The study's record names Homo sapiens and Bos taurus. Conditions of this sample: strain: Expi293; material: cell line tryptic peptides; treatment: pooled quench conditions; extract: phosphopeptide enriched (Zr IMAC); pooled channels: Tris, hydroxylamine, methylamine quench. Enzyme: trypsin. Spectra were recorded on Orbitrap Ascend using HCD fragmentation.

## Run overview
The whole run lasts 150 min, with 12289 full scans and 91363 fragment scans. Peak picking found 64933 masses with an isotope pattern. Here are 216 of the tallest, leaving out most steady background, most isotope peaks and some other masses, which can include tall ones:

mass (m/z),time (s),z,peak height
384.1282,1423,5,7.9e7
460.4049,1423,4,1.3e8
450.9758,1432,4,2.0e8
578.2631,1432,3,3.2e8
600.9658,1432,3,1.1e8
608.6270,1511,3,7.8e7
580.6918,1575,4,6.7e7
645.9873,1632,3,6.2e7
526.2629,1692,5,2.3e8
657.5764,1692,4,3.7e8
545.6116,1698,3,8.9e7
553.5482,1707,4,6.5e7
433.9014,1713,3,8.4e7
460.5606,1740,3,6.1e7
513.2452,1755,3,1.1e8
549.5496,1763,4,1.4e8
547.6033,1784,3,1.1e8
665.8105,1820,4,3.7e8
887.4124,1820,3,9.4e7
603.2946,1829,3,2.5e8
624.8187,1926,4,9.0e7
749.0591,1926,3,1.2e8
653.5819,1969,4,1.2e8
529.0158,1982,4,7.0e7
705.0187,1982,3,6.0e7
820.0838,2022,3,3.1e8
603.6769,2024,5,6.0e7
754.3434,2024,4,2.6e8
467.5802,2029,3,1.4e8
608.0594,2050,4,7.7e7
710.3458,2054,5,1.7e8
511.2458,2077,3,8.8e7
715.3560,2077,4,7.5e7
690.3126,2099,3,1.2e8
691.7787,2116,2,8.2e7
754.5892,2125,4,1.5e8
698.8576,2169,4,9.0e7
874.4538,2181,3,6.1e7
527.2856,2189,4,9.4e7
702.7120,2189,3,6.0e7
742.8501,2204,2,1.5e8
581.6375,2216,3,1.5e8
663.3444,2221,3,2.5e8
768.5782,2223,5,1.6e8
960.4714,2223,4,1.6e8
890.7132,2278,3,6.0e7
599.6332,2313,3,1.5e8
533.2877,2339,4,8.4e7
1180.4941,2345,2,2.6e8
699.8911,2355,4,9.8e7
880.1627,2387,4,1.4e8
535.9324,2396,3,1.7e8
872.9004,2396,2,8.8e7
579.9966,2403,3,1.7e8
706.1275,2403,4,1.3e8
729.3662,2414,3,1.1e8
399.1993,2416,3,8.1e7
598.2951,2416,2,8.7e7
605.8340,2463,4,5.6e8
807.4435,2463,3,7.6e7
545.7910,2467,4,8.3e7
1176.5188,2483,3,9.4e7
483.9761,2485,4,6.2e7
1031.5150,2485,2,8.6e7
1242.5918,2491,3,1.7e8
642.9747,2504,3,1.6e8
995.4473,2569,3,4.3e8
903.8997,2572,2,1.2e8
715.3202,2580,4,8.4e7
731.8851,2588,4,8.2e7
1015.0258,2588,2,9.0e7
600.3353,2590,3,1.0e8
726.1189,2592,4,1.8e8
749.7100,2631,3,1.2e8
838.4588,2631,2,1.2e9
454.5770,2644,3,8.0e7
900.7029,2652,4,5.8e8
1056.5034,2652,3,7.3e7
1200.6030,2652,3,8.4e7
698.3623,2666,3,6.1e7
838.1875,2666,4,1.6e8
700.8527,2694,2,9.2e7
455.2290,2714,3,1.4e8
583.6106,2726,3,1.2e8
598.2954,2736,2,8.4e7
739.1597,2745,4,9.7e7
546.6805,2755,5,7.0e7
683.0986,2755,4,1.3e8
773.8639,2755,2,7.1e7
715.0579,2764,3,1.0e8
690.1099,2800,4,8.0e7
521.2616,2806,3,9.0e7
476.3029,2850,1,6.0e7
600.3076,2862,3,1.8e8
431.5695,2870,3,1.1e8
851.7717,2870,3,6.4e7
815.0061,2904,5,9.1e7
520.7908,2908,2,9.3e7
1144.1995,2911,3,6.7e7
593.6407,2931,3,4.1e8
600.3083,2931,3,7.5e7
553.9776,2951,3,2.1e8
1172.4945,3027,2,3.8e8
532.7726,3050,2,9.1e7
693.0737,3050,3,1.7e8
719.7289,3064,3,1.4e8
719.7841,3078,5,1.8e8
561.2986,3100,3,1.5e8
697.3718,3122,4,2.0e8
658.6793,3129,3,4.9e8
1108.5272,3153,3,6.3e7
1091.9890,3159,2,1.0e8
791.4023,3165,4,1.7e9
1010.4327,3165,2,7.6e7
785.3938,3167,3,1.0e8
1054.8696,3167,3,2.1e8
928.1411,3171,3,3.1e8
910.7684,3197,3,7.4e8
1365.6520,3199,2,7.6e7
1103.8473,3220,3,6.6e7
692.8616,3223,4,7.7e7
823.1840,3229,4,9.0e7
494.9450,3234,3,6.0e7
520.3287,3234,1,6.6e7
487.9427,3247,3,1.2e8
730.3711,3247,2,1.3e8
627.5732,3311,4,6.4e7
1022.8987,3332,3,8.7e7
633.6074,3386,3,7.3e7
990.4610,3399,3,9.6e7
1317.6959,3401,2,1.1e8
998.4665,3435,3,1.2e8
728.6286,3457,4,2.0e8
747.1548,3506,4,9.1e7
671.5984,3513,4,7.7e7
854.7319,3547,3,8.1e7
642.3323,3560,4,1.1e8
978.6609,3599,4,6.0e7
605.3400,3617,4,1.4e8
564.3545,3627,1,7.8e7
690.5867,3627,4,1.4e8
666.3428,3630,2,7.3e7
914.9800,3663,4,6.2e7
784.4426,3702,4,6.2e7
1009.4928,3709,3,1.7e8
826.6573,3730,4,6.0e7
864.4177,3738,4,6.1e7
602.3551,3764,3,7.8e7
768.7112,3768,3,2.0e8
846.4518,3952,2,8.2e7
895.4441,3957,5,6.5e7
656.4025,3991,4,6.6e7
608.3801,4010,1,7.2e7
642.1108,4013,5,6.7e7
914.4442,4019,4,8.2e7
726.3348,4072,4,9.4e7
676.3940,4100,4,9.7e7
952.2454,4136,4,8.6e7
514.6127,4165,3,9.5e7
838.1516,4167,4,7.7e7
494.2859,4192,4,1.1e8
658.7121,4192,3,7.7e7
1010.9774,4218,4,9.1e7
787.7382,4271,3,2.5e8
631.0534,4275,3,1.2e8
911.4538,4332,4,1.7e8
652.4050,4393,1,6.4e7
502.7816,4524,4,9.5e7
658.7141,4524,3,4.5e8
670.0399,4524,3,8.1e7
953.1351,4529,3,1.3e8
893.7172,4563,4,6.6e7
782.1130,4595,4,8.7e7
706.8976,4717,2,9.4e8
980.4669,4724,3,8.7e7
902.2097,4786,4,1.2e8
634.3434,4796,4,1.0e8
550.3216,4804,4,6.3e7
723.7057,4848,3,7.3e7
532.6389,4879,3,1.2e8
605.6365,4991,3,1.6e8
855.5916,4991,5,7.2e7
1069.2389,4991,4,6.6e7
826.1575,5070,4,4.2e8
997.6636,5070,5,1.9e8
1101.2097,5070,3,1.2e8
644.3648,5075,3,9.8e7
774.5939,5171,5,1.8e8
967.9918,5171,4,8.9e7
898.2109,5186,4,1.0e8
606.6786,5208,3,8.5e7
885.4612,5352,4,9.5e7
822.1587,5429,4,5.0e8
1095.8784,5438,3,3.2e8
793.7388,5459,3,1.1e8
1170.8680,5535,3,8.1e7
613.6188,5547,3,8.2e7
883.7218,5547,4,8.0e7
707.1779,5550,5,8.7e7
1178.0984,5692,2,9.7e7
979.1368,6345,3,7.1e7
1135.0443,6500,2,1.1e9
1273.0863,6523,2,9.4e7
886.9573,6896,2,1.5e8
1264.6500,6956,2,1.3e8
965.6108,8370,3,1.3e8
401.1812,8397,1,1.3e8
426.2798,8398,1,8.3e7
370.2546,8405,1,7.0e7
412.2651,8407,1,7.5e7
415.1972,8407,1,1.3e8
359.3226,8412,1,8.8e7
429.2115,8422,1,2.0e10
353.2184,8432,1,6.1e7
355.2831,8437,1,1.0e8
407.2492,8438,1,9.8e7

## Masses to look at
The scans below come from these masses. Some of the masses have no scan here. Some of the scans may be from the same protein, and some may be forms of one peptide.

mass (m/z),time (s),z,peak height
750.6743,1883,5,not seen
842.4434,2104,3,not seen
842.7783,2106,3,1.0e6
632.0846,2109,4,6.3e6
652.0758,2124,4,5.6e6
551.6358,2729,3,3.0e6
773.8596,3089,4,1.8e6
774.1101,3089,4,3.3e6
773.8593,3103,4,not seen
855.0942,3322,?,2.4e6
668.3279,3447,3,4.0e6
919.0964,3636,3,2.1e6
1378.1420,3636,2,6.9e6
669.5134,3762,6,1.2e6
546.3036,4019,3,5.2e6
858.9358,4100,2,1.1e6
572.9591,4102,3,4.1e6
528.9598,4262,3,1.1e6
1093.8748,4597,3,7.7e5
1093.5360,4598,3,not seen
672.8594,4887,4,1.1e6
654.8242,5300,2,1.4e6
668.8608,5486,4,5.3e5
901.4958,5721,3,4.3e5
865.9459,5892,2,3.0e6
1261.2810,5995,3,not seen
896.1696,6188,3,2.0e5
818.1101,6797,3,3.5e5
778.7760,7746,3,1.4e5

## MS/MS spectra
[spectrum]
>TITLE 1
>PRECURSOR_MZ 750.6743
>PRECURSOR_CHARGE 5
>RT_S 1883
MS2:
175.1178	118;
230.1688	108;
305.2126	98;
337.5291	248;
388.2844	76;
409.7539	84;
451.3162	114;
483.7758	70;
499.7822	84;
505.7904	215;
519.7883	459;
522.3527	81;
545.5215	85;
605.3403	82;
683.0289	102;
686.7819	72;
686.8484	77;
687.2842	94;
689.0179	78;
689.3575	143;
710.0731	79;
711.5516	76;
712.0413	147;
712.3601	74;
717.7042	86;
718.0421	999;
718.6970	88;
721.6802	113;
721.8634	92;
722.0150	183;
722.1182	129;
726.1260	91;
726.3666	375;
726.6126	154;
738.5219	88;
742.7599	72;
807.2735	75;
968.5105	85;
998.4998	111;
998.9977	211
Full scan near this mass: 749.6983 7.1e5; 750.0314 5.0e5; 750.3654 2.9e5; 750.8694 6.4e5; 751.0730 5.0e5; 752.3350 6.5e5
Peaks accounted for: nothing assigned
Top candidate: not identified

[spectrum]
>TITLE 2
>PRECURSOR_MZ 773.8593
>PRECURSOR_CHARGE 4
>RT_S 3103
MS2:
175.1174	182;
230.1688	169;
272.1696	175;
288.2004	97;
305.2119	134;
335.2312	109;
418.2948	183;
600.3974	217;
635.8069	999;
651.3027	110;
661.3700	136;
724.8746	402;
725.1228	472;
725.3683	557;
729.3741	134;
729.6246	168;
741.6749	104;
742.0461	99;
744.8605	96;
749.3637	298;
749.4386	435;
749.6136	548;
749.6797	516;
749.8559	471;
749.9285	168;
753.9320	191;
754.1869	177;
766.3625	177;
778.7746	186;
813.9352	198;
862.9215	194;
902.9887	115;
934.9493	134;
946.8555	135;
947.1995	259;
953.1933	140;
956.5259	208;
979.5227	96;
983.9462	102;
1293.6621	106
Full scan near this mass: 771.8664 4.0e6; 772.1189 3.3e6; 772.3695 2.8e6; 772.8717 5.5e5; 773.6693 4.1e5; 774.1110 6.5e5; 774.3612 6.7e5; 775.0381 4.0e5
Peaks accounted for: 175.1174 (y1 +R), 272.1696 (y2 +P), 651.3027 (y5 +ESY), 635.8069 (y11++), 418.2948 (b1 +[+304.2071]-I), 600.3974 (b3-H3PO4), 862.9215 (b14-H3PO4++), 749.3637 (p-H3PO4++++), 305.2119 (whole tag), 749.6136 (p-H3PO4++++ M+1)
Top candidate: [+304.2071]-IIS[+79.9663]PGSSTPSSTRS[+79.9663]PPPGRDESYPR (prob. 65%)

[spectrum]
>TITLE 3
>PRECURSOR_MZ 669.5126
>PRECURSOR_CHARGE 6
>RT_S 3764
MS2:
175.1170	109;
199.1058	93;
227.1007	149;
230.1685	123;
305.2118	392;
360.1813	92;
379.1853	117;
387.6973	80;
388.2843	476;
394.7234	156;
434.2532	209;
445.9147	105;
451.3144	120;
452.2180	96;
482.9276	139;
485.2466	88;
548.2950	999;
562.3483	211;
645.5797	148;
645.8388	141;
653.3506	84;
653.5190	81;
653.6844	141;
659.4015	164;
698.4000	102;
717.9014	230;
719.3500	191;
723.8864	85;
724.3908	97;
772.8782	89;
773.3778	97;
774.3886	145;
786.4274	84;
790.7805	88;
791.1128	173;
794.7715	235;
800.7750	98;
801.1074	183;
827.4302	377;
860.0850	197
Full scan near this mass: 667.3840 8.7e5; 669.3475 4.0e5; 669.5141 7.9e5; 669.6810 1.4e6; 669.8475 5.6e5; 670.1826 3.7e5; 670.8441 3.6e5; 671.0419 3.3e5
Peaks accounted for: 175.1170 (y1 +R), 485.2466 (y3 +FY), 719.3500 (y5 +PH), 360.1813 (y5++), 772.8782 (y9++), 860.0850 (y15+++), 434.2532 (b1 +[+304.2071]-E), 548.2950 (b2 +N), 774.3886 (b4 +PE), 717.9014 (b7++ +EK[+304.2071]V), 698.4000 (b10+++ +PEK[+304.2071]), 723.8864 (y9-H3PO4++), 659.4015 (internal PEK[+304.2071]), 305.2118 (whole tag), 724.3908 (y9-H3PO4++ M+1), 773.3778 (y9++ M+1)
Top candidate: [+304.2071]-ENPEEK[+304.2071]VPEK[+304.2071]PPT[+79.9663]PK[+304.2071]ES[+79.9663]PHFYR (prob. 90%)

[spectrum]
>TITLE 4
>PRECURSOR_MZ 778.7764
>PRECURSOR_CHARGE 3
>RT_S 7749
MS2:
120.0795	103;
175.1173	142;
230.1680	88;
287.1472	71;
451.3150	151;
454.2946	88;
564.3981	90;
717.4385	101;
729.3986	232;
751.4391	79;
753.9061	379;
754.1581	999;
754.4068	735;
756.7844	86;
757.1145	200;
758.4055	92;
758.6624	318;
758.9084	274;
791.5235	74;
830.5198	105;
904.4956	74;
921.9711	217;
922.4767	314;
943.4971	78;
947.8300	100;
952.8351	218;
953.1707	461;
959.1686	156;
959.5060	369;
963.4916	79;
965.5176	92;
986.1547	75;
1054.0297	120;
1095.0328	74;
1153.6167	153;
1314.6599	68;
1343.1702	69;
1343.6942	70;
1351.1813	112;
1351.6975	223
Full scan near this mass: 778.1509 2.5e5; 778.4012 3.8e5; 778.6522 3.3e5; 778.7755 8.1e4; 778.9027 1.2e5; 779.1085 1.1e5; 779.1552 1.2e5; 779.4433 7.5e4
Peaks accounted for: nothing assigned
Top candidate: no confident match

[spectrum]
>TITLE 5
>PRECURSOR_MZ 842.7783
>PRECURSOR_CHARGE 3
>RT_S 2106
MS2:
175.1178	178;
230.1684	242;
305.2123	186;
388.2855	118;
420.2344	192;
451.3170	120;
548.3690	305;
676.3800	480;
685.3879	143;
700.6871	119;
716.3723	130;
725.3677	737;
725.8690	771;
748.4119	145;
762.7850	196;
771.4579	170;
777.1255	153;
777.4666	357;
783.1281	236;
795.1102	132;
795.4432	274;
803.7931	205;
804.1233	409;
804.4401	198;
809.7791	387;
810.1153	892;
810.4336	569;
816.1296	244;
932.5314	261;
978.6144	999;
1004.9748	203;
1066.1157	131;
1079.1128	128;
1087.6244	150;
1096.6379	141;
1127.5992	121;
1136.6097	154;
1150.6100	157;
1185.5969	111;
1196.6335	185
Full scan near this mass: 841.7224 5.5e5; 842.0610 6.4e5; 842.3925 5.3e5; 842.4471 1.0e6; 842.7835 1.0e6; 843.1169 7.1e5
Peaks accounted for: 451.3170 (y1 +K[+304.2071]), 548.3690 (y2 +P), 932.5314 (y6), 725.3677 (y10++), 676.3800 (y10-H3PO4++), 716.3723 (y10-H2O++), 978.6144 (b4-H3PO4), 748.4119 (b8-H3PO4++), 809.7791 (p-H3PO4+++), 305.2123 (whole tag), 725.8690 (y10++ M+1), 810.1153 (p-H3PO4+++ M+1)
Top candidate: [+304.2071]-K[+304.2071]GTT[+79.9663]PPRS[+79.9663]PEASPK[+304.2071] isolated at M+1 (prob. 60%)

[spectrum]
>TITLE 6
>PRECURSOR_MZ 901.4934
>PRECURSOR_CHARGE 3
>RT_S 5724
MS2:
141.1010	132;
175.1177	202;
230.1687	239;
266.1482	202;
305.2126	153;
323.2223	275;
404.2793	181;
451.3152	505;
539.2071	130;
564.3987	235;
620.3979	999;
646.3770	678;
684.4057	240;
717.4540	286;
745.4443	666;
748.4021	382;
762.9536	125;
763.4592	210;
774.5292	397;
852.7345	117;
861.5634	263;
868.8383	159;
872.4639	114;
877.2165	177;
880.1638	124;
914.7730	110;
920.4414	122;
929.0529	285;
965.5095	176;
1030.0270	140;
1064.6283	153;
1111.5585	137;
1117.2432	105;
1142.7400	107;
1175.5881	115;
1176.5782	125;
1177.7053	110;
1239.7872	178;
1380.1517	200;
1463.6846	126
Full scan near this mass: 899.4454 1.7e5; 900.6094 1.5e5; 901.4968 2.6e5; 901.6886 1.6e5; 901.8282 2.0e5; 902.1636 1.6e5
Peaks accounted for: 451.3152 (y1 +K[+304.2071]), 564.3987 (y2 +I), 774.5292 (y4 +PI), 861.5634 (y5 +S), 1142.7400 (y8 +PAI), 1239.7872 (y9 +P), 620.3979 (y9++), 929.0529 (y16++), 1463.6846 (b11), 748.4021 (b4-H3PO4), 872.4639 (b15-H3PO4++), 868.8383 (p-H3PO4+++), 880.1638 (p-CH4SO+++), 266.1482 (internal PPA), 305.2126 (whole tag)
Top candidate: [+304.2071]-RM[+15.9949]AS[+79.9663]PPAPSPAPPAISPIIK[+304.2071] (prob. 60%); else [+304.2071]-RM[+15.9949]ASPPAPS[+79.9663]PAPPAISPIIK[+304.2071] (prob. 30%)

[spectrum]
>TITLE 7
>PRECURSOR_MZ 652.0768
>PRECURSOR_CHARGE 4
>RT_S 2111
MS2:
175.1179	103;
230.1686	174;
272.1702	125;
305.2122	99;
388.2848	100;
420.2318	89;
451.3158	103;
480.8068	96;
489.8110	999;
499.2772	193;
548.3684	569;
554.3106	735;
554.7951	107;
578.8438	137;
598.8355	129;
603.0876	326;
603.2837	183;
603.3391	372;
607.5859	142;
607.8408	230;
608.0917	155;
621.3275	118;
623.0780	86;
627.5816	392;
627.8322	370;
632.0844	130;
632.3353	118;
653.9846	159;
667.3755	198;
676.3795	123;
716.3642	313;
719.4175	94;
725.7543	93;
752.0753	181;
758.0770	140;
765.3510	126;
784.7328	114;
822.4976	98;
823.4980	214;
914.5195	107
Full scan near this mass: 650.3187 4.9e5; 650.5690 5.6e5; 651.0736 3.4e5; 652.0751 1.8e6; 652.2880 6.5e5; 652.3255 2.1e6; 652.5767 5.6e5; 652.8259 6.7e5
Peaks accounted for: 451.3158 (y1 +K[+304.2071]), 548.3684 (y2 +P), 765.3510 (y10++), 914.5195 (y6-H3PO4), 716.3642 (y10-H3PO4++), 489.8110 (b4-H3PO4++), 627.5816 (p-H3PO4++++), 305.2122 (whole tag), 627.8322 (p-H3PO4++++ M+1)
Top candidate: [+304.2071]-K[+304.2071]GTT[+79.9663]PPRS[+79.9663]PEAS[+79.9663]PK[+304.2071] (prob. 55%)

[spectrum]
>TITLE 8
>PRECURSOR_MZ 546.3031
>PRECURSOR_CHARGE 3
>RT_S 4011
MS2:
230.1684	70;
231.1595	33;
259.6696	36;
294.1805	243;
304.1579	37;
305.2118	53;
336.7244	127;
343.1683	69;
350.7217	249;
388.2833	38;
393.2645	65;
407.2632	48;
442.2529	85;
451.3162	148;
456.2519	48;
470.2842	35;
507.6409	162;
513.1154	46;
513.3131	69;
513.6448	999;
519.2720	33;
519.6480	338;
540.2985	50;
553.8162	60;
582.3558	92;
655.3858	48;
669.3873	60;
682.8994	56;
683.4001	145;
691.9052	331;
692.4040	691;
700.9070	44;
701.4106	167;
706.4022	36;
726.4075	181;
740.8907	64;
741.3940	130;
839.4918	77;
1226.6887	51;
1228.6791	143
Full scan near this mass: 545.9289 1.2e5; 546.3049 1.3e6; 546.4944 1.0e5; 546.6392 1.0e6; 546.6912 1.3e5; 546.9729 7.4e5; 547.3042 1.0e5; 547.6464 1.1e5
Peaks accounted for: 451.3162 (y1 +K[+304.2071]), 582.3558 (y2 +M), 669.3873 (y3 +S), 726.4075 (y4 +G), 839.4918 (y5 +L), 231.1595 (b1++ +[+304.2071]-R), 259.6696 (b2++ +G), 343.1683 (b3++ +S[+79.9663]), 456.2519 (b5++ +LL), 294.1805 (b3-H3PO4++), 350.7217 (b4-H3PO4++), 407.2632 (b5-H3PO4++), 519.2720 (b7-H2O++), 513.6448 (p-H3PO4+++), 540.2985 (p-H2O+++), 305.2118 (whole tag)
Top candidate: [+304.2071]-RGS[+79.9663]LLGSMK[+304.2071] (prob. 99%)

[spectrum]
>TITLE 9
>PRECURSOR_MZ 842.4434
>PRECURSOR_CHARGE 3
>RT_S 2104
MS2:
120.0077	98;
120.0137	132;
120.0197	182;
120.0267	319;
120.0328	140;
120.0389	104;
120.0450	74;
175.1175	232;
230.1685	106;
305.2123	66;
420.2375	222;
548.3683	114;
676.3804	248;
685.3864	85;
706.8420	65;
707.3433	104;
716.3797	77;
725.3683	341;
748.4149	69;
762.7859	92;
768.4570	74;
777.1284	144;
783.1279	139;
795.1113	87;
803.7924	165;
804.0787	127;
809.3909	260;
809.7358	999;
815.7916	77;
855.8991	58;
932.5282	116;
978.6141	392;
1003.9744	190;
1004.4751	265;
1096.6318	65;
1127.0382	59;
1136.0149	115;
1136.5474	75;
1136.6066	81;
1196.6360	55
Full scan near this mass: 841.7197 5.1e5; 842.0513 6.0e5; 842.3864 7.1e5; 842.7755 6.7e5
Peaks accounted for: 548.3683 (y2 +PK[+304.2071]), 932.5282 (y6), 725.3683 (y10++), 676.3804 (y10-H3PO4++), 716.3797 (y10-H2O++), 978.6141 (b4-H3PO4), 748.4149 (b8-H3PO4++), 305.2123 (whole tag)
Top candidate: [+304.2071]-K[+304.2071]GTT[+79.9663]PPRS[+79.9663]PEASPK[+304.2071] (prob. 55%)

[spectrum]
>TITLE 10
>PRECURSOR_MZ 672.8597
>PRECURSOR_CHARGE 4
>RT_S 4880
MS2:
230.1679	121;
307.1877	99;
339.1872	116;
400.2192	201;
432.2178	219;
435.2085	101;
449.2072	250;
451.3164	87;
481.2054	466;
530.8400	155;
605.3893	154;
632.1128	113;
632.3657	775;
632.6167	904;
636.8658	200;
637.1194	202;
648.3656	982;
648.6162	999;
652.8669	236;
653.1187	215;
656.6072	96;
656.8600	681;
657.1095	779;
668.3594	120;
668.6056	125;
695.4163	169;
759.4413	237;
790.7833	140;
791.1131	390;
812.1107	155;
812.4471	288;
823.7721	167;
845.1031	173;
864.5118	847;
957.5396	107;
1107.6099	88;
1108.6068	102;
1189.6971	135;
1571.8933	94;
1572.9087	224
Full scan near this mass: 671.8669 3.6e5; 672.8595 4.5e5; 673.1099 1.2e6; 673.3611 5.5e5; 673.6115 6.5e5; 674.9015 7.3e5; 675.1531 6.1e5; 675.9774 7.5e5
Peaks accounted for: 451.3164 (y1 +K[+304.2071]), 605.3893 (y3 +PG), 530.8400 (y7++), 1189.6971 (y8 +E), 695.4163 (y10++ +TV), 759.4413 (y11++ +Q), 864.5118 (y13++ +PI), 957.5396 (y15++ +GE), 481.2054 (b5++), 339.1872 (b3-H3PO4++), 432.2178 (b5-H3PO4++), 648.3656 (p-H3PO4++++), 656.8600 (p-CH4SO++++), 668.3594 (p-H2O++++), 668.6056 (p-NH3++++), 648.6162 (p-H3PO4++++ M+1), 657.1095 (p-CH4SO++++ M+1)
Top candidate: [+304.2071]-RM[+15.9949]S[+79.9663]GEPIQTVESIRVPGK[+304.2071] (prob. 90%)

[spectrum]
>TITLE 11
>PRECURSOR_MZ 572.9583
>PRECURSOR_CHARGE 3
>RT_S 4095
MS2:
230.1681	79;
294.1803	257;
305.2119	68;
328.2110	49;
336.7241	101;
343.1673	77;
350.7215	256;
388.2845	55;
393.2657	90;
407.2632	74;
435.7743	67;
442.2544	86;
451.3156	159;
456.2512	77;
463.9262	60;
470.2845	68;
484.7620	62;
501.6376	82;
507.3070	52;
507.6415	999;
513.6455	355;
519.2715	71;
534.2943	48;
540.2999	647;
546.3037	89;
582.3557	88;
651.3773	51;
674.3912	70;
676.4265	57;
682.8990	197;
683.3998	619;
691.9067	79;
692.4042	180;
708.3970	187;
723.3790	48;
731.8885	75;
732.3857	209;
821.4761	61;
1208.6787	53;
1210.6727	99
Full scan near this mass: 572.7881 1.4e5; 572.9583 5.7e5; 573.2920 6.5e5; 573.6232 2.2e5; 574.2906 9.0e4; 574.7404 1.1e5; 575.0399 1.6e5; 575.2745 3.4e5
Against scan 8, the neutral mass is about 79.97 Da heavier. Shared peaks include that scan's b3++, b5++, y1 and y2.
Peaks accounted for: 451.3156 (y1 +K[+304.2071]), 582.3557 (y2 +M), 343.1673 (b3++ +[+304.2071]-RGS[+79.9663]), 456.2512 (b5++ +LL), 484.7620 (b6++ +G), 651.3773 (y3-H3PO4), 708.3970 (y4-H3PO4), 821.4761 (y5-H3PO4), 294.1803 (b3-H3PO4++), 350.7215 (b4-H3PO4++), 407.2632 (b5-H3PO4++), 435.7743 (b6-H3PO4++), 519.2715 (b7-H3PO4++), 540.2999 (p-H3PO4+++), 305.2119 (whole tag)
Top candidate: [+304.2071]-RGS[+79.9663]LLGS[+79.9663]MK[+304.2071] (prob. 99%)

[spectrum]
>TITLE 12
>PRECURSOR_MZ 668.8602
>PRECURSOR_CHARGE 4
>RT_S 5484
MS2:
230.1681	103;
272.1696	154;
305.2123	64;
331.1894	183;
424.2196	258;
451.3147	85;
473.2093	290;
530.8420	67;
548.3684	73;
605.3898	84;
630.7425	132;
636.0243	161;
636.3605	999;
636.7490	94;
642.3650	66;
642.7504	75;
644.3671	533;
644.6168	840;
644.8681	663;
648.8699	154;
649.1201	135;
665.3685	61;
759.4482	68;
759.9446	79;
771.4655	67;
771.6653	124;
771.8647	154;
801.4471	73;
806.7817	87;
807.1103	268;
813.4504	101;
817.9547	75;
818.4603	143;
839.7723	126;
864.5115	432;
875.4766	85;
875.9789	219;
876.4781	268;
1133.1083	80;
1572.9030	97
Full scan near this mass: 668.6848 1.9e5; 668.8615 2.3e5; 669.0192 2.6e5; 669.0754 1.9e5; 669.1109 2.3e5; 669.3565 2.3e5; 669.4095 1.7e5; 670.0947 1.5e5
Compared with scan 10, the neutral mass is about 16.00 Da lighter. The peaks in common include scan 10's y1, y3, y7++, y11++ and y13++. Shifted by that mass, divided by the ion's charge: scan 10's b5++ to 473.2093.
Peaks accounted for: 451.3147 (y1 +K[+304.2071]), 605.3898 (y3 +PG), 530.8420 (y7++), 759.4482 (y11++), 864.5115 (y13++ +PI), 473.2093 (b5++), 331.1894 (b3-H3PO4++), 424.2196 (b5-H3PO4++), 644.3671 (p-H3PO4++++), 305.2123 (whole tag), 644.6168 (p-H3PO4++++ M+1), 644.8681 (p-H3PO4++++ M+2), 759.9446 (y11++ M+1)
Top candidate: [+304.2071]-RMS[+79.9663]GEPIQTVESIRVPGK[+304.2071] (prob. 90%)

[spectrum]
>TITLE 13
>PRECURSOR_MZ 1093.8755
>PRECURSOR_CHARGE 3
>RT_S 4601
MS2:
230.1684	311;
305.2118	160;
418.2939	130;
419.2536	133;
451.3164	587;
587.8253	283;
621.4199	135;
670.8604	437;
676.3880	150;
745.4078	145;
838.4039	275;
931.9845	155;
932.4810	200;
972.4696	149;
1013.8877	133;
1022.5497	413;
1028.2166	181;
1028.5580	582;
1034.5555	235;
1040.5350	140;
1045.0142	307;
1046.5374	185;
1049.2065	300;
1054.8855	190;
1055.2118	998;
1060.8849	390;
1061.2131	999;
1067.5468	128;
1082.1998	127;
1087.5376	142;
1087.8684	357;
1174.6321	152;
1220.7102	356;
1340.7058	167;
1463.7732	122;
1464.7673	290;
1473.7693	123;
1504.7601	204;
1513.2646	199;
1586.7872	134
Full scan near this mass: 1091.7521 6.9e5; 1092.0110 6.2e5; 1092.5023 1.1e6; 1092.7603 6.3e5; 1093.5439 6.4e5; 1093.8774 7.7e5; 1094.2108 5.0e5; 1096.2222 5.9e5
Peaks accounted for: 451.3164 (y1 +K[+304.2071]), 621.4199 (y3 +GL), 1220.7102 (y9), 419.2536 (b1 +[+304.2071]-N), 676.3880 (b4 +TGV), 1174.6321 (b9), 587.8253 (b9++), 745.4078 (b5-H2O), 1340.7058 (b11-H3PO4), 670.8604 (b11-H3PO4++), 838.4039 (b14-H3PO4++), 1060.8849 (p-H3PO4+++), 1087.5376 (p-H2O+++), 1087.8684 (p-NH3+++), 305.2118 (whole tag), 1061.2131 (p-H3PO4+++ M+1)
Top candidate: [+304.2071]-NTGVSPASRPS[+79.9663]PGT[+79.9663]PTSPSNLTSGLK[+304.2071] isolated at M+1 (prob. 70%); else [+304.2071]-NTGVSPASRPS[+79.9663]PGTPTS[+79.9663]PSNLTSGLK[+304.2071] isolated at M+1 (prob. 10%); else [+304.2071]-NTGVS[+79.9663]PASRPSPGT[+79.9663]PTSPSNLTSGLK[+304.2071] isolated at M+1 (prob. 5%)

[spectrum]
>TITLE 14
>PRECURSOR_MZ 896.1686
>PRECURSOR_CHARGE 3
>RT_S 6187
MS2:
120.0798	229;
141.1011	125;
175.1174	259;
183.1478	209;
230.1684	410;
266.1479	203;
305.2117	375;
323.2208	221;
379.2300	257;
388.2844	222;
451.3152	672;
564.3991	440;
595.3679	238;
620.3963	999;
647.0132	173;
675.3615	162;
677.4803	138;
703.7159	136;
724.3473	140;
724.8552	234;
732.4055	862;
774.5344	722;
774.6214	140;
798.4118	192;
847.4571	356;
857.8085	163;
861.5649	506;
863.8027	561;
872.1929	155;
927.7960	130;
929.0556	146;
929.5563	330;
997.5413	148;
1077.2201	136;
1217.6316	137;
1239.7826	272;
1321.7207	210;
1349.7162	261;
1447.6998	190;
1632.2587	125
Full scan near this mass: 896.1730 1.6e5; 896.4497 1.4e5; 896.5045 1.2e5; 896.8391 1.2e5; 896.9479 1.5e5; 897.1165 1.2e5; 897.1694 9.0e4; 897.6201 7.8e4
Peaks accounted for: 451.3152 (y1 +K[+304.2071]), 564.3991 (y2 +I), 677.4803 (y3 +I), 774.5344 (y4 +P), 861.5649 (y5 +S), 1239.7826 (y9), 620.3963 (y9++), 929.0556 (y16++), 1447.6998 (b11), 724.3473 (b11++), 732.4055 (b4-H3PO4), 997.5413 (b7-H3PO4), 1349.7162 (b11-H3PO4), 675.3615 (b11-H3PO4++), 266.1479 (internal PPA), 379.2300 (internal PPAI), 305.2117 (whole tag), 724.8552 (b11++ M+1)
Top candidate: [+304.2071]-RMAS[+79.9663]PPAPSPAPPAISPIIK[+304.2071] (prob. 70%); else [+304.2071]-RMASPPAPS[+79.9663]PAPPAISPIIK[+304.2071] (prob. 20%)

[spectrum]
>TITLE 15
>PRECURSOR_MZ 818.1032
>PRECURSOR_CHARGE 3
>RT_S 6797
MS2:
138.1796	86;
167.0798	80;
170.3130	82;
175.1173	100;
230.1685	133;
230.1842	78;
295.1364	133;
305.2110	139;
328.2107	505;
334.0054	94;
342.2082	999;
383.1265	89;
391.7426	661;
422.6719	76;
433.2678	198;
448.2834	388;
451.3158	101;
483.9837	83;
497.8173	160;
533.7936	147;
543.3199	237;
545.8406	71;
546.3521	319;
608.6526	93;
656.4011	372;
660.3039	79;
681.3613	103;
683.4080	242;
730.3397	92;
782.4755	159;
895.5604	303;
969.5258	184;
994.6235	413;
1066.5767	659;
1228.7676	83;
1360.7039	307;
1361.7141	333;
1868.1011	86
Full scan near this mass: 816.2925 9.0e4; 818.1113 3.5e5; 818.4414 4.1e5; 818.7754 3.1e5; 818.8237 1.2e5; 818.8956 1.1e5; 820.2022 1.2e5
Peaks accounted for: 175.1173 (y1 +R), 543.3199 (y5), 656.4011 (y6 +L), 969.5258 (y9 +PTD), 1066.5767 (y10 +P), 533.7936 (y10++), 433.2678 (b1 +[+304.2071]-Q), 546.3521 (b2 +L), 683.4080 (b3 +H), 342.2082 (b3++), 782.4755 (b4 +V), 391.7426 (b4++), 895.5604 (b5 +L), 448.2834 (b5++), 994.6235 (b6 +V), 497.8173 (b6++), 1360.7039 (y13-H3PO4), 305.2110 (whole tag), 1361.7141 (y13-H3PO4 M+1)
Top candidate: [+304.2071]-QLHVLVPQS[+79.9663]PPTDLPGLTR (prob. 99%)

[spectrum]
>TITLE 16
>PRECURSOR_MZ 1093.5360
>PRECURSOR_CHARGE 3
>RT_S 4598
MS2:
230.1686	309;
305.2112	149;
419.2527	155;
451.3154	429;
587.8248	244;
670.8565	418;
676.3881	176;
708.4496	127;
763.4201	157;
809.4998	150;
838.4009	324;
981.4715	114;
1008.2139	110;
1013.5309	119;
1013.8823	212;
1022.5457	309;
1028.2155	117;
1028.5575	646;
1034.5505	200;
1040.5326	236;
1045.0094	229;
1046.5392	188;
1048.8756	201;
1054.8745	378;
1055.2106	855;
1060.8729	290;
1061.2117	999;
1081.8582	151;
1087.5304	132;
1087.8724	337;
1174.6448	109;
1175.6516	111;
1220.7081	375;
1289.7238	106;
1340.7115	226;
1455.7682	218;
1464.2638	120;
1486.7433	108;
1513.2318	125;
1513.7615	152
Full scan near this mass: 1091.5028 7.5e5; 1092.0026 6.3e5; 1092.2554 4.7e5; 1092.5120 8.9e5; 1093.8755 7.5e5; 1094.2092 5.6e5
Peaks accounted for: 451.3154 (y1 +K[+304.2071]), 708.4496 (y4 +SGL), 809.4998 (y5 +T), 1220.7081 (y9), 419.2527 (b1 +[+304.2071]-N), 676.3881 (b4 +TGV), 763.4201 (b5 +S), 1174.6448 (b9), 587.8248 (b9++), 1289.7238 (y10-H2O), 1340.7115 (b11-H3PO4), 670.8565 (b11-H3PO4++), 838.4009 (b14-H3PO4++), 1060.8729 (p-H3PO4+++), 1087.5304 (p-H2O+++), 1087.8724 (p-NH3+++), 305.2112 (whole tag), 1061.2117 (p-H3PO4+++ M+1), 1175.6516 (b9 M+1)
Top candidate: [+304.2071]-NTGVSPASRPS[+79.9663]PGT[+79.9663]PTSPSNLTSGLK[+304.2071] (prob. 60%); else [+304.2071]-NTGVSPASRPS[+79.9663]PGTPTS[+79.9663]PSNLTSGLK[+304.2071] (prob. 30%)

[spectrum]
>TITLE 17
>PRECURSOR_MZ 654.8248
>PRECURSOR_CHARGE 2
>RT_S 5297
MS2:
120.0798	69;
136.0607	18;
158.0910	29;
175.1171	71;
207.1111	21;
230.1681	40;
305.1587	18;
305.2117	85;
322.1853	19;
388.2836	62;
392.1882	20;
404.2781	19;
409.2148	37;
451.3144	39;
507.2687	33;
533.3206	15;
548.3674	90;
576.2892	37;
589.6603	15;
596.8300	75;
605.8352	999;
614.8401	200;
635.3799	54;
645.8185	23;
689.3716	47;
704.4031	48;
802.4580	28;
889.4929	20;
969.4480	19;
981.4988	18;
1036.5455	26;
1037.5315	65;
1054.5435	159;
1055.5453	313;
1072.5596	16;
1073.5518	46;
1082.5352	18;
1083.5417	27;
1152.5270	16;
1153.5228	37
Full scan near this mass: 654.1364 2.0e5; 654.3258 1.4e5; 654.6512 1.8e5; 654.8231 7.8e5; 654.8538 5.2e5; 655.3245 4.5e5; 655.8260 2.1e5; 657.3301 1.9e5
Peaks accounted for: 175.1171 (y1 +R), 322.1853 (y2 +F), 409.2148 (y3 +S), 635.3799 (y5 +LL), 507.2687 (b2 +[+304.2071]-SD), 158.0910 (y1-NH3), 305.1587 (y2-NH3), 392.1882 (y3-NH3), 704.4031 (y6-H3PO4), 576.2892 (b3-H3PO4), 689.3716 (b4-H3PO4), 802.4580 (b5-H3PO4), 889.4929 (b6-H3PO4), 969.4480 (b6-H2O), 1036.5455 (b7-H3PO4), 605.8352 (p-H3PO4++), 645.8185 (p-H2O++), 120.0798 (F immonium), 305.2117 (whole tag)
Top candidate: [+304.2071]-SDS[+79.9663]LLSFR (prob. 99%)

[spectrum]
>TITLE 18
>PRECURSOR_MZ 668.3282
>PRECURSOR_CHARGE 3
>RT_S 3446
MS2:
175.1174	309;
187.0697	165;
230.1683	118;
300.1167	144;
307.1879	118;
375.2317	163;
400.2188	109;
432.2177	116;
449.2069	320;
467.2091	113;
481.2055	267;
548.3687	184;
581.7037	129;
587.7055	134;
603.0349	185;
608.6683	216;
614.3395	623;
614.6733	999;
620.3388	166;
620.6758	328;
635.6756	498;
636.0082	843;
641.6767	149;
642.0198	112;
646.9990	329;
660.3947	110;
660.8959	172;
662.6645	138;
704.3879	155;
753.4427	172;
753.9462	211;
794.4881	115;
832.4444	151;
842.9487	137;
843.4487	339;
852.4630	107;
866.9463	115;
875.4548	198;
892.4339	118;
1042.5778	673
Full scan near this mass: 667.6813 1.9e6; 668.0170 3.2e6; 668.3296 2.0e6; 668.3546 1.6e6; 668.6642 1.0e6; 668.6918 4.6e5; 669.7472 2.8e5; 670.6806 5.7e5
Peaks accounted for: 175.1174 (y1 +R), 375.2317 (y3 +SI), 704.3879 (y6 +TVE), 832.4444 (y7 +Q), 1042.5778 (y9 +PI), 481.2055 (b5++), 432.2177 (b5-H3PO4++), 635.6756 (p-H3PO4+++), 646.9990 (p-CH4SO+++), 636.0082 (p-H3PO4+++ M+1)
Top candidate: [+304.2071]-RM[+15.9949]S[+79.9663]GEPIQTVESIR (prob. 90%)

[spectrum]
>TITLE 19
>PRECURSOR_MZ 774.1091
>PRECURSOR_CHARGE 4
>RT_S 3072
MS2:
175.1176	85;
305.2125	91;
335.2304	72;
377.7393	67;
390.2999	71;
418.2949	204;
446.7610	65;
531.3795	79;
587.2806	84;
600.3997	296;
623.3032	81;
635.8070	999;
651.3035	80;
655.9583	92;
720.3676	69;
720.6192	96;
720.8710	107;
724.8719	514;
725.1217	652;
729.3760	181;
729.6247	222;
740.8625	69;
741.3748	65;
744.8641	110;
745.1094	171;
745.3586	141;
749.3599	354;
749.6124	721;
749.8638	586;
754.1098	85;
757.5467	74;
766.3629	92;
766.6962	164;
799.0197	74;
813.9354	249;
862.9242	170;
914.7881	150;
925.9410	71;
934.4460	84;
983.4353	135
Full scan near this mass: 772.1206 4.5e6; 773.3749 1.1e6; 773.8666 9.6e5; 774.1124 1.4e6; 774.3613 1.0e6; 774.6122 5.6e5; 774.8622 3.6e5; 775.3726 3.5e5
Peaks accounted for: 175.1176 (y1 +R), 651.3035 (y5), 587.2806 (y10++), 635.8070 (y11++ +P), 983.4353 (y17++), 655.9583 (y17+++), 799.0197 (y22+++), 418.2949 (b1 +[+304.2071]-I), 531.3795 (b2 +I), 934.4460 (y17-H3PO4++), 600.3997 (b3-H3PO4), 862.9242 (b14-H3PO4++), 390.2999 (a1), 749.3599 (p-H3PO4++++), 305.2125 (whole tag), 749.6124 (p-H3PO4++++ M+1), 749.8638 (p-H3PO4++++ M+2)
Top candidate: [+304.2071]-IIS[+79.9663]PGSSTPSSTRS[+79.9663]PPPGRDESYPR isolated at M+1 (prob. 80%)

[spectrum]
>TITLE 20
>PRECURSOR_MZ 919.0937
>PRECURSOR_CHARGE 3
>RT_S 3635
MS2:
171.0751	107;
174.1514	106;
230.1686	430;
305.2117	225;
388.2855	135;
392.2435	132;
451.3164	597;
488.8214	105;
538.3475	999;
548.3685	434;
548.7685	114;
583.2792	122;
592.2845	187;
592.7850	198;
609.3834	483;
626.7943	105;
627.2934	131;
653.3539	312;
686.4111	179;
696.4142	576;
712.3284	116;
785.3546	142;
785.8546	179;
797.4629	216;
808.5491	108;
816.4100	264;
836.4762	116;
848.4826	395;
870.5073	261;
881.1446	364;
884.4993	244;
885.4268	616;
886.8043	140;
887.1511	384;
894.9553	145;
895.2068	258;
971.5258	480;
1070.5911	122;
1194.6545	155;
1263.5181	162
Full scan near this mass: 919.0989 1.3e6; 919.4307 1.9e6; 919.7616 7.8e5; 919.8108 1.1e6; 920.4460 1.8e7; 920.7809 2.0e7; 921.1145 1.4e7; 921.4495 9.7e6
Peaks accounted for: 451.3164 (y1 +K[+304.2071]), 538.3475 (y2 +S), 609.3834 (y3 +A), 696.4142 (y4 +S), 797.4629 (y5 +T), 884.4993 (y6 +S), 971.5258 (y7 +S), 1070.5911 (y8 +V), 392.2435 (b1 +[+304.2071]-S), 653.3539 (b3 +FN), 816.4100 (b4 +Y), 885.4268 (b5-H3PO4), 1263.5181 (b8-H2O), 305.2117 (whole tag)
Top candidate: [+304.2071]-SFNYS[+79.9663]PNSSTSEVSSTSASK[+304.2071] (prob. 99%)

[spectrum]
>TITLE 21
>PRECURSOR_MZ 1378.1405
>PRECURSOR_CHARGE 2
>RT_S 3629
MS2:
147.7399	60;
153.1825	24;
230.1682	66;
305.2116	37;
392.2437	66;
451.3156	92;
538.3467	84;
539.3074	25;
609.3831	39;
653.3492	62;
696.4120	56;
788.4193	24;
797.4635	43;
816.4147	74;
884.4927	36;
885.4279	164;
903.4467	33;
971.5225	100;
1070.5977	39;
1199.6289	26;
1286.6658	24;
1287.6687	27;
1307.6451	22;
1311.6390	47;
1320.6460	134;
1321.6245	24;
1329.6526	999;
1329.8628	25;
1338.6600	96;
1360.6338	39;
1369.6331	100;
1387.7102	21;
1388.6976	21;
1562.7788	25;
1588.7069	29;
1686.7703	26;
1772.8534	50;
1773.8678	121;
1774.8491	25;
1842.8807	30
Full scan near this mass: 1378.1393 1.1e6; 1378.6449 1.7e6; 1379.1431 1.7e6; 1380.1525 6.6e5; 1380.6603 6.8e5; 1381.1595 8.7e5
Same neutral mass as scan 20, at another charge and at about the same time. Shared peaks include that scan's y1, y2, y3, y4, y5, y6, y7 and y8.
Peaks accounted for: 451.3156 (y1 +K[+304.2071]), 538.3467 (y2 +S), 609.3831 (y3 +A), 696.4120 (y4 +S), 797.4635 (y5 +T), 884.4927 (y6 +S), 971.5225 (y7 +S), 1070.5977 (y8 +V), 1199.6289 (y9 +E), 1286.6658 (y10 +S), 1387.7102 (y11 +T), 1772.8534 (y15), 392.2437 (b1 +[+304.2071]-S), 539.3074 (b2 +F), 653.3492 (b3 +N), 816.4147 (b4 +Y), 885.4279 (b5-H3PO4), 1686.7703 (b13-H3PO4), 788.4193 (a4), 1369.6331 (p-NH3++), 305.2116 (whole tag), 1287.6687 (y10 M+1)
Top candidate: [+304.2071]-SFNYS[+79.9663]PNSSTSEVSSTSASK[+304.2071] (prob. 55%); else [+304.2071]-SFNYSPNSS[+79.9663]TSEVSSTSASK[+304.2071] (prob. 20%); else [+304.2071]-SFNYSPNS[+79.9663]STSEVSSTSASK[+304.2071] (prob. 20%)

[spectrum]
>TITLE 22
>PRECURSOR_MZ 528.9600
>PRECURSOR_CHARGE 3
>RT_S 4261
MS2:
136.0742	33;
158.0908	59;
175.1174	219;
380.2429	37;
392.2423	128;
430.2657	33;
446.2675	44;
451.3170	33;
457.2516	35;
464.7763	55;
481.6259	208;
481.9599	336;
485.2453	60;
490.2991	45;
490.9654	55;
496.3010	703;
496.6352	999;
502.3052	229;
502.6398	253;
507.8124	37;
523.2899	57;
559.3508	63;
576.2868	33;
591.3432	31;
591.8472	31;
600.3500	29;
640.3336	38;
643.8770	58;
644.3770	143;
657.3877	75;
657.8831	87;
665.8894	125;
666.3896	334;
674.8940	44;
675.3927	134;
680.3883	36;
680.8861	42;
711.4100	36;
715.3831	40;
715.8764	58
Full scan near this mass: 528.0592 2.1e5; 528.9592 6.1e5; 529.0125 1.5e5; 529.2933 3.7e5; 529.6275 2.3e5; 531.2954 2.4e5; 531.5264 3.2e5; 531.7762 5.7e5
Peaks accounted for: 175.1174 (y1 +R), 446.2675 (y4 +ASL), 559.3508 (y5 +L), 392.2423 (b1 +[+304.2071]-S), 430.2657 (b5++), 158.0908 (y1-NH3), 464.7763 (b6-H3PO4++), 600.3500 (b9-H3PO4++), 640.3336 (b9-H2O++), 496.3010 (p-H3PO4+++), 496.6352 (p-H3PO4+++ M+1)
Top candidate: [+304.2071]-SPLRTS[+79.9663]LASLR (prob. 80%); else [+304.2071]-SPLRT[+79.9663]SLASLR (prob. 15%); else [+304.2071]-S[+79.9663]PLRTSLASLR (prob. 5%)

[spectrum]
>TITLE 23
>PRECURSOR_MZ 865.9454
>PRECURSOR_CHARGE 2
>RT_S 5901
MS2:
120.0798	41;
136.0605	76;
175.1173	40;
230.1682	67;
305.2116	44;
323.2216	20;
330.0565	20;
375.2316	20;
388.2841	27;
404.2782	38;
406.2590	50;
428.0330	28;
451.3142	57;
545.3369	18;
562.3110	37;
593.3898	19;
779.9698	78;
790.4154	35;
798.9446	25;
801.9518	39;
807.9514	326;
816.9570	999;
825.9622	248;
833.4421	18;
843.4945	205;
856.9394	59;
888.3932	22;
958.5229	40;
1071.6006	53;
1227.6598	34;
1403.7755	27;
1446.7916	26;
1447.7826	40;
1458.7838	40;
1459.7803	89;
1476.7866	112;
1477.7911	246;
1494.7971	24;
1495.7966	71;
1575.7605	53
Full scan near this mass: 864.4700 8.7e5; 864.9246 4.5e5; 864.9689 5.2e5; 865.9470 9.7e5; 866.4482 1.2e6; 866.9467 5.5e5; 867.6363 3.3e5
Peaks accounted for: 175.1173 (y1 +R), 375.2316 (y3 +LS), 545.3369 (y5 +AV), 843.4945 (y9), 958.5229 (y10 +D), 1071.6006 (y11 +L), 406.2590 (b1 +[+304.2071]-T), 888.3932 (b5), 1227.6598 (y13-H3PO4), 562.3110 (b3-H3PO4), 790.4154 (b5-H3PO4), 1458.7838 (b13-H3PO4), 816.9570 (p-H3PO4++), 856.9394 (p-H2O++), 305.2116 (whole tag)
Top candidate: [+304.2071]-TSS[+79.9663]LDGAAVAVLSR (prob. 60%); else [+304.2071]-TS[+79.9663]SLDGAAVAVLSR (prob. 35%)

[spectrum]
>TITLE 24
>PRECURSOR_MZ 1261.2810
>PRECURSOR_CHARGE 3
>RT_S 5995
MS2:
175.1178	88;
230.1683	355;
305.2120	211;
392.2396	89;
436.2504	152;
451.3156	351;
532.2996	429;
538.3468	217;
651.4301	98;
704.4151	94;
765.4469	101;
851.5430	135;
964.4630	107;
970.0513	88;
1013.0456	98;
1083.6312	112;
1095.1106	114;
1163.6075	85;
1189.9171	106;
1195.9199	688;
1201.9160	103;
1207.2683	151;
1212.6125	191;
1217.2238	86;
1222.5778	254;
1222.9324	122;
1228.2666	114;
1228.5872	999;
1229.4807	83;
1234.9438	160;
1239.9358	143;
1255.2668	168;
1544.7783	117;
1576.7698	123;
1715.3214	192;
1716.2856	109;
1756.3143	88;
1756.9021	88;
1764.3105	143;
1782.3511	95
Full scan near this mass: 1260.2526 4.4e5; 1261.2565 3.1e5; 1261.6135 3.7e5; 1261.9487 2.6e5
Peaks accounted for: 451.3156 (y1 +K[+304.2071]), 538.3468 (y2 +S), 651.4301 (y3 +L), 851.5430 (y5 +SL), 1083.6312 (y7 +TM), 1756.9021 (y14), 1095.1106 (y15++ +K[+304.2071]), 1576.7698 (y23++), 392.2396 (b1 +[+304.2071]-S), 1544.7783 (y23-CH4SO++), 532.2996 (b3-H3PO4), 964.4630 (b12-H3PO4++), 1239.9358 (p-CH4SO+++), 1255.2668 (p-H2O+++), 305.2120 (whole tag)
Top candidate: [+304.2071]-SGT[+79.9663]PTQDEM[+15.9949]MDK[+304.2071]PTSSSVDTMSLLSK[+304.2071] (prob. 50%); else [+304.2071]-SGT[+79.9663]PTQDEMM[+15.9949]DK[+304.2071]PTSSSVDTMSLLSK[+304.2071] (prob. 35%)

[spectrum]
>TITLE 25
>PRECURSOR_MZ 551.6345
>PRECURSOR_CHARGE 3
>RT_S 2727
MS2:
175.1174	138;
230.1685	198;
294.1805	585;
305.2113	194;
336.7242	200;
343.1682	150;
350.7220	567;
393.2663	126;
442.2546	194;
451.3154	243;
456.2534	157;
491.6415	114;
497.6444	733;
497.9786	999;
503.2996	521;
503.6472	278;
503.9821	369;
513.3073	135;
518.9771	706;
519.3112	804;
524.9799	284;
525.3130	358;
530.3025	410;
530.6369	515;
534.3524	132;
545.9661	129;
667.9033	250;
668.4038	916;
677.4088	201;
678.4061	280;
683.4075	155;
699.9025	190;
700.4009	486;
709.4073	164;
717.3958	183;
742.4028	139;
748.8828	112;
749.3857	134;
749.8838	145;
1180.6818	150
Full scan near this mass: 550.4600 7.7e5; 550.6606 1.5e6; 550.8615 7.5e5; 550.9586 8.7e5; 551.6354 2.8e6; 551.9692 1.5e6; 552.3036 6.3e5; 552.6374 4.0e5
Against scan 8, the neutral mass is about 15.99 Da heavier. Shared peaks include that scan's b3++, b5++ and y1. Moved by the same mass: scan 8's y4 to 742.4028.
Peaks accounted for: 451.3154 (y1 +K[+304.2071]), 742.4028 (y4 +GSM[+15.9949]), 343.1682 (b3++ +[+304.2071]-RGS[+79.9663]), 456.2534 (b5++ +LL), 678.4061 (y4-CH4SO), 519.3112 (y7-H3PO4++), 294.1805 (b3-H3PO4++), 350.7220 (b4-H3PO4++), 518.9771 (p-H3PO4+++), 545.9661 (p-NH3+++)
Top candidate: [+304.2071]-RGS[+79.9663]LLGSM[+15.9949]K[+304.2071] (prob. 99%)

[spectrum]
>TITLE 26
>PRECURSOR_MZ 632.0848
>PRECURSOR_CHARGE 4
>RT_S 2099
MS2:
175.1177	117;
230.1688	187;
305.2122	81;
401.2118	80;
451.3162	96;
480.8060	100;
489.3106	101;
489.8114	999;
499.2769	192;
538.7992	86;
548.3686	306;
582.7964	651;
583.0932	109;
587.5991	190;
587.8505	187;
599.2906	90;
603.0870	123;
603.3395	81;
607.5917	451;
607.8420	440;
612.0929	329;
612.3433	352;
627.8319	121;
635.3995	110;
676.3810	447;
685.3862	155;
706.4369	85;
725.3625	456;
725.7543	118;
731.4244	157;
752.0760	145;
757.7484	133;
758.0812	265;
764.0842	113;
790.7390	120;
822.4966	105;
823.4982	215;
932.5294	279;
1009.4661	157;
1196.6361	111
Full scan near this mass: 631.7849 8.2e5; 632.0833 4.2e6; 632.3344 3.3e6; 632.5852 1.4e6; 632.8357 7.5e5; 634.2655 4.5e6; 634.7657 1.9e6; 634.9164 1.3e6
Peaks accounted for: 451.3162 (y1 +K[+304.2071]), 548.3686 (y2 +P), 635.3995 (y3 +S), 706.4369 (y4 +A), 932.5294 (y6 +PE), 725.3625 (y10++), 538.7992 (b4++), 676.3810 (y10-H3PO4++), 489.8114 (b4-H3PO4++), 607.5917 (p-H3PO4++++), 627.8319 (p-NH3++++), 305.2122 (whole tag), 607.8420 (p-H3PO4++++ M+1)
Top candidate: [+304.2071]-K[+304.2071]GTT[+79.9663]PPRS[+79.9663]PEASPK[+304.2071] (prob. 85%); else [+304.2071]-K[+304.2071]GT[+79.9663]TPPRS[+79.9663]PEASPK[+304.2071] (prob. 5%)

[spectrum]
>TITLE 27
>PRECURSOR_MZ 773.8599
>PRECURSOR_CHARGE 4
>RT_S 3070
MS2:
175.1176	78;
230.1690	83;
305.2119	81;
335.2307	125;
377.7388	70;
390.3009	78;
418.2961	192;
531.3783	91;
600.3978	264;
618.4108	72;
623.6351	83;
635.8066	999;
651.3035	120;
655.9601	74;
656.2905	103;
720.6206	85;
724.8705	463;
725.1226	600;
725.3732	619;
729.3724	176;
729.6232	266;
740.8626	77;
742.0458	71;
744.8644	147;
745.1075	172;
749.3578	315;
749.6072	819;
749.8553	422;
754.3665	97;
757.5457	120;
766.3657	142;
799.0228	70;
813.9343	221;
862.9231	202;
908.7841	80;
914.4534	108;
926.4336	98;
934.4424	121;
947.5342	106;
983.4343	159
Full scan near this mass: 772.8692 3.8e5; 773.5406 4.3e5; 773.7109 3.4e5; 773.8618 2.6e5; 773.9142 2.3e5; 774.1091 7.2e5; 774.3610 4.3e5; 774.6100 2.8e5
Peaks accounted for: 175.1176 (y1 +R), 651.3035 (y5), 635.8066 (y11++), 983.4343 (y17++), 655.9601 (y17+++), 799.0228 (y22+++), 418.2961 (b1 +[+304.2071]-I), 531.3783 (b2 +I), 934.4424 (y17-H3PO4++), 600.3978 (b3-H3PO4), 862.9231 (b14-H3PO4++), 390.3009 (a1), 305.2119 (whole tag), 656.2905 (y17+++ M+1)
Top candidate: [+304.2071]-IIS[+79.9663]PGSSTPSSTRS[+79.9663]PPPGRDESYPR (prob. 40%); else [+304.2071]-IISPGS[+79.9663]STPSSTRS[+79.9663]PPPGRDESYPR (prob. 15%); else [+304.2071]-IISPGSST[+79.9663]PSSTRS[+79.9663]PPPGRDESYPR (prob. 15%); else [+304.2071]-IISPGSS[+79.9663]TPSSTRS[+79.9663]PPPGRDESYPR (prob. 5%)

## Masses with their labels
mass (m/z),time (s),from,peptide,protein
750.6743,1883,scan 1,not assigned,-
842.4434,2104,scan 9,[+304.2071]-K[+304.2071]GTT[+79.9663]PPRS[+79.9663]PEASPK[+304.2071] (uncertain),"JPH1, if the peptide is right"
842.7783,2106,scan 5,[+304.2071]-K[+304.2071]GTT[+79.9663]PPRS[+79.9663]PEASPK[+304.2071] isolated at M+1 (uncertain),"JPH1, if the peptide is right"
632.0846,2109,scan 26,[+304.2071]-K[+304.2071]GTT[+79.9663]PPRS[+79.9663]PEASPK[+304.2071] (site uncertain),JPH1
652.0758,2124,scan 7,[+304.2071]-K[+304.2071]GTT[+79.9663]PPRS[+79.9663]PEAS[+79.9663]PK[+304.2071] (uncertain),"JPH1, if the peptide is right"
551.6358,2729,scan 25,[+304.2071]-RGS[+79.9663]LLGSM[+15.9949]K[+304.2071],JPH1
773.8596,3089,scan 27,[+304.2071]-IIS[+79.9663]PGSSTPSSTRS[+79.9663]PPPGRDESYPR (only a guess),"RPRD2, if the peptide is right"
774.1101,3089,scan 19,[+304.2071]-IIS[+79.9663]PGSSTPSSTRS[+79.9663]PPPGRDESYPR isolated at M+1 (uncertain),"RPRD2, if the peptide is right"
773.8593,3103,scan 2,[+304.2071]-IIS[+79.9663]PGSSTPSSTRS[+79.9663]PPPGRDESYPR (uncertain),"RPRD2, if the peptide is right"
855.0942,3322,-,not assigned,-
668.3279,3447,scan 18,[+304.2071]-RM[+15.9949]S[+79.9663]GEPIQTVESIR,RPRD2
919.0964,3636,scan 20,[+304.2071]-SFNYS[+79.9663]PNSSTSEVSSTSASK[+304.2071],RPRD2
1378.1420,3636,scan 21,[+304.2071]-SFNYS[+79.9663]PNSSTSEVSSTSASK[+304.2071] (site uncertain),RPRD2
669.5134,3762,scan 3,[+304.2071]-ENPEEK[+304.2071]VPEK[+304.2071]PPT[+79.9663]PK[+304.2071]ES[+79.9663]PHFYR,JPH1
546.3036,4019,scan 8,[+304.2071]-RGS[+79.9663]LLGSMK[+304.2071],JPH1
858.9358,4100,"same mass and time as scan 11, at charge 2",[+304.2071]-RGS[+79.9663]LLGS[+79.9663]MK[+304.2071],JPH1
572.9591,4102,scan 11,[+304.2071]-RGS[+79.9663]LLGS[+79.9663]MK[+304.2071],JPH1
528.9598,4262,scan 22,[+304.2071]-SPLRTS[+79.9663]LASLR (site uncertain),JPH1
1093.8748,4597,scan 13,[+304.2071]-NTGVSPASRPS[+79.9663]PGT[+79.9663]PTSPSNLTSGLK[+304.2071] isolated at M+1 (site uncertain),RPRD2
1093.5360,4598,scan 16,[+304.2071]-NTGVSPASRPS[+79.9663]PGT[+79.9663]PTSPSNLTSGLK[+304.2071] (site uncertain),RPRD2
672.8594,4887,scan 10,[+304.2071]-RM[+15.9949]S[+79.9663]GEPIQTVESIRVPGK[+304.2071],RPRD2
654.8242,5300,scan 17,[+304.2071]-SDS[+79.9663]LLSFR,CDC42EP1
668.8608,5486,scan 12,[+304.2071]-RMS[+79.9663]GEPIQTVESIRVPGK[+304.2071],RPRD2
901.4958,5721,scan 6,[+304.2071]-RM[+15.9949]AS[+79.9663]PPAPSPAPPAISPIIK[+304.2071] (site uncertain),CDC42EP1
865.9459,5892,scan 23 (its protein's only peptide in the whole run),[+304.2071]-TSS[+79.9663]LDGAAVAVLSR (site uncertain),ARHGAP22 (rests on one peptide)
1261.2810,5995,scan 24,[+304.2071]-SGT[+79.9663]PTQDEM[+15.9949]MDK[+304.2071]PTSSSVDTMSLLSK[+304.2071] (site uncertain),RPRD2
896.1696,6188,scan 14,[+304.2071]-RMAS[+79.9663]PPAPSPAPPAISPIIK[+304.2071] (site uncertain),CDC42EP1
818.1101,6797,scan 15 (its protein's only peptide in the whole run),[+304.2071]-QLHVLVPQS[+79.9663]PPTDLPGLTR,MED26 (rests on one peptide)
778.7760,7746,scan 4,not assigned,-

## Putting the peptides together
- Scans 3, 8, 11, 22, 25 and 26: 4 peptides of Junctophilin-1 (JPH1, Q9HDC5). These scans cover residues 157-167, 214-222 and 436-471 of its 661 residues. Scans 5, 7 and 9 may belong here too.
- Scans 6, 14 and 17: 2 peptides of Cdc42 effector protein 1 (CDC42EP1, Q00587). These scans cover residues 98-117 and 190-197 of its 391 residues.
- Scans 10, 12, 13, 16, 18, 20, 21 and 24: 5 peptides of Regulation of nuclear pre-mRNA domain-containing protein 2 (RPRD2, Q5VT52). These scans cover residues 469-494, 589-608, 730-755 and 1097-1114 of its 1461 residues. Scans 2, 19 and 27 may belong here too.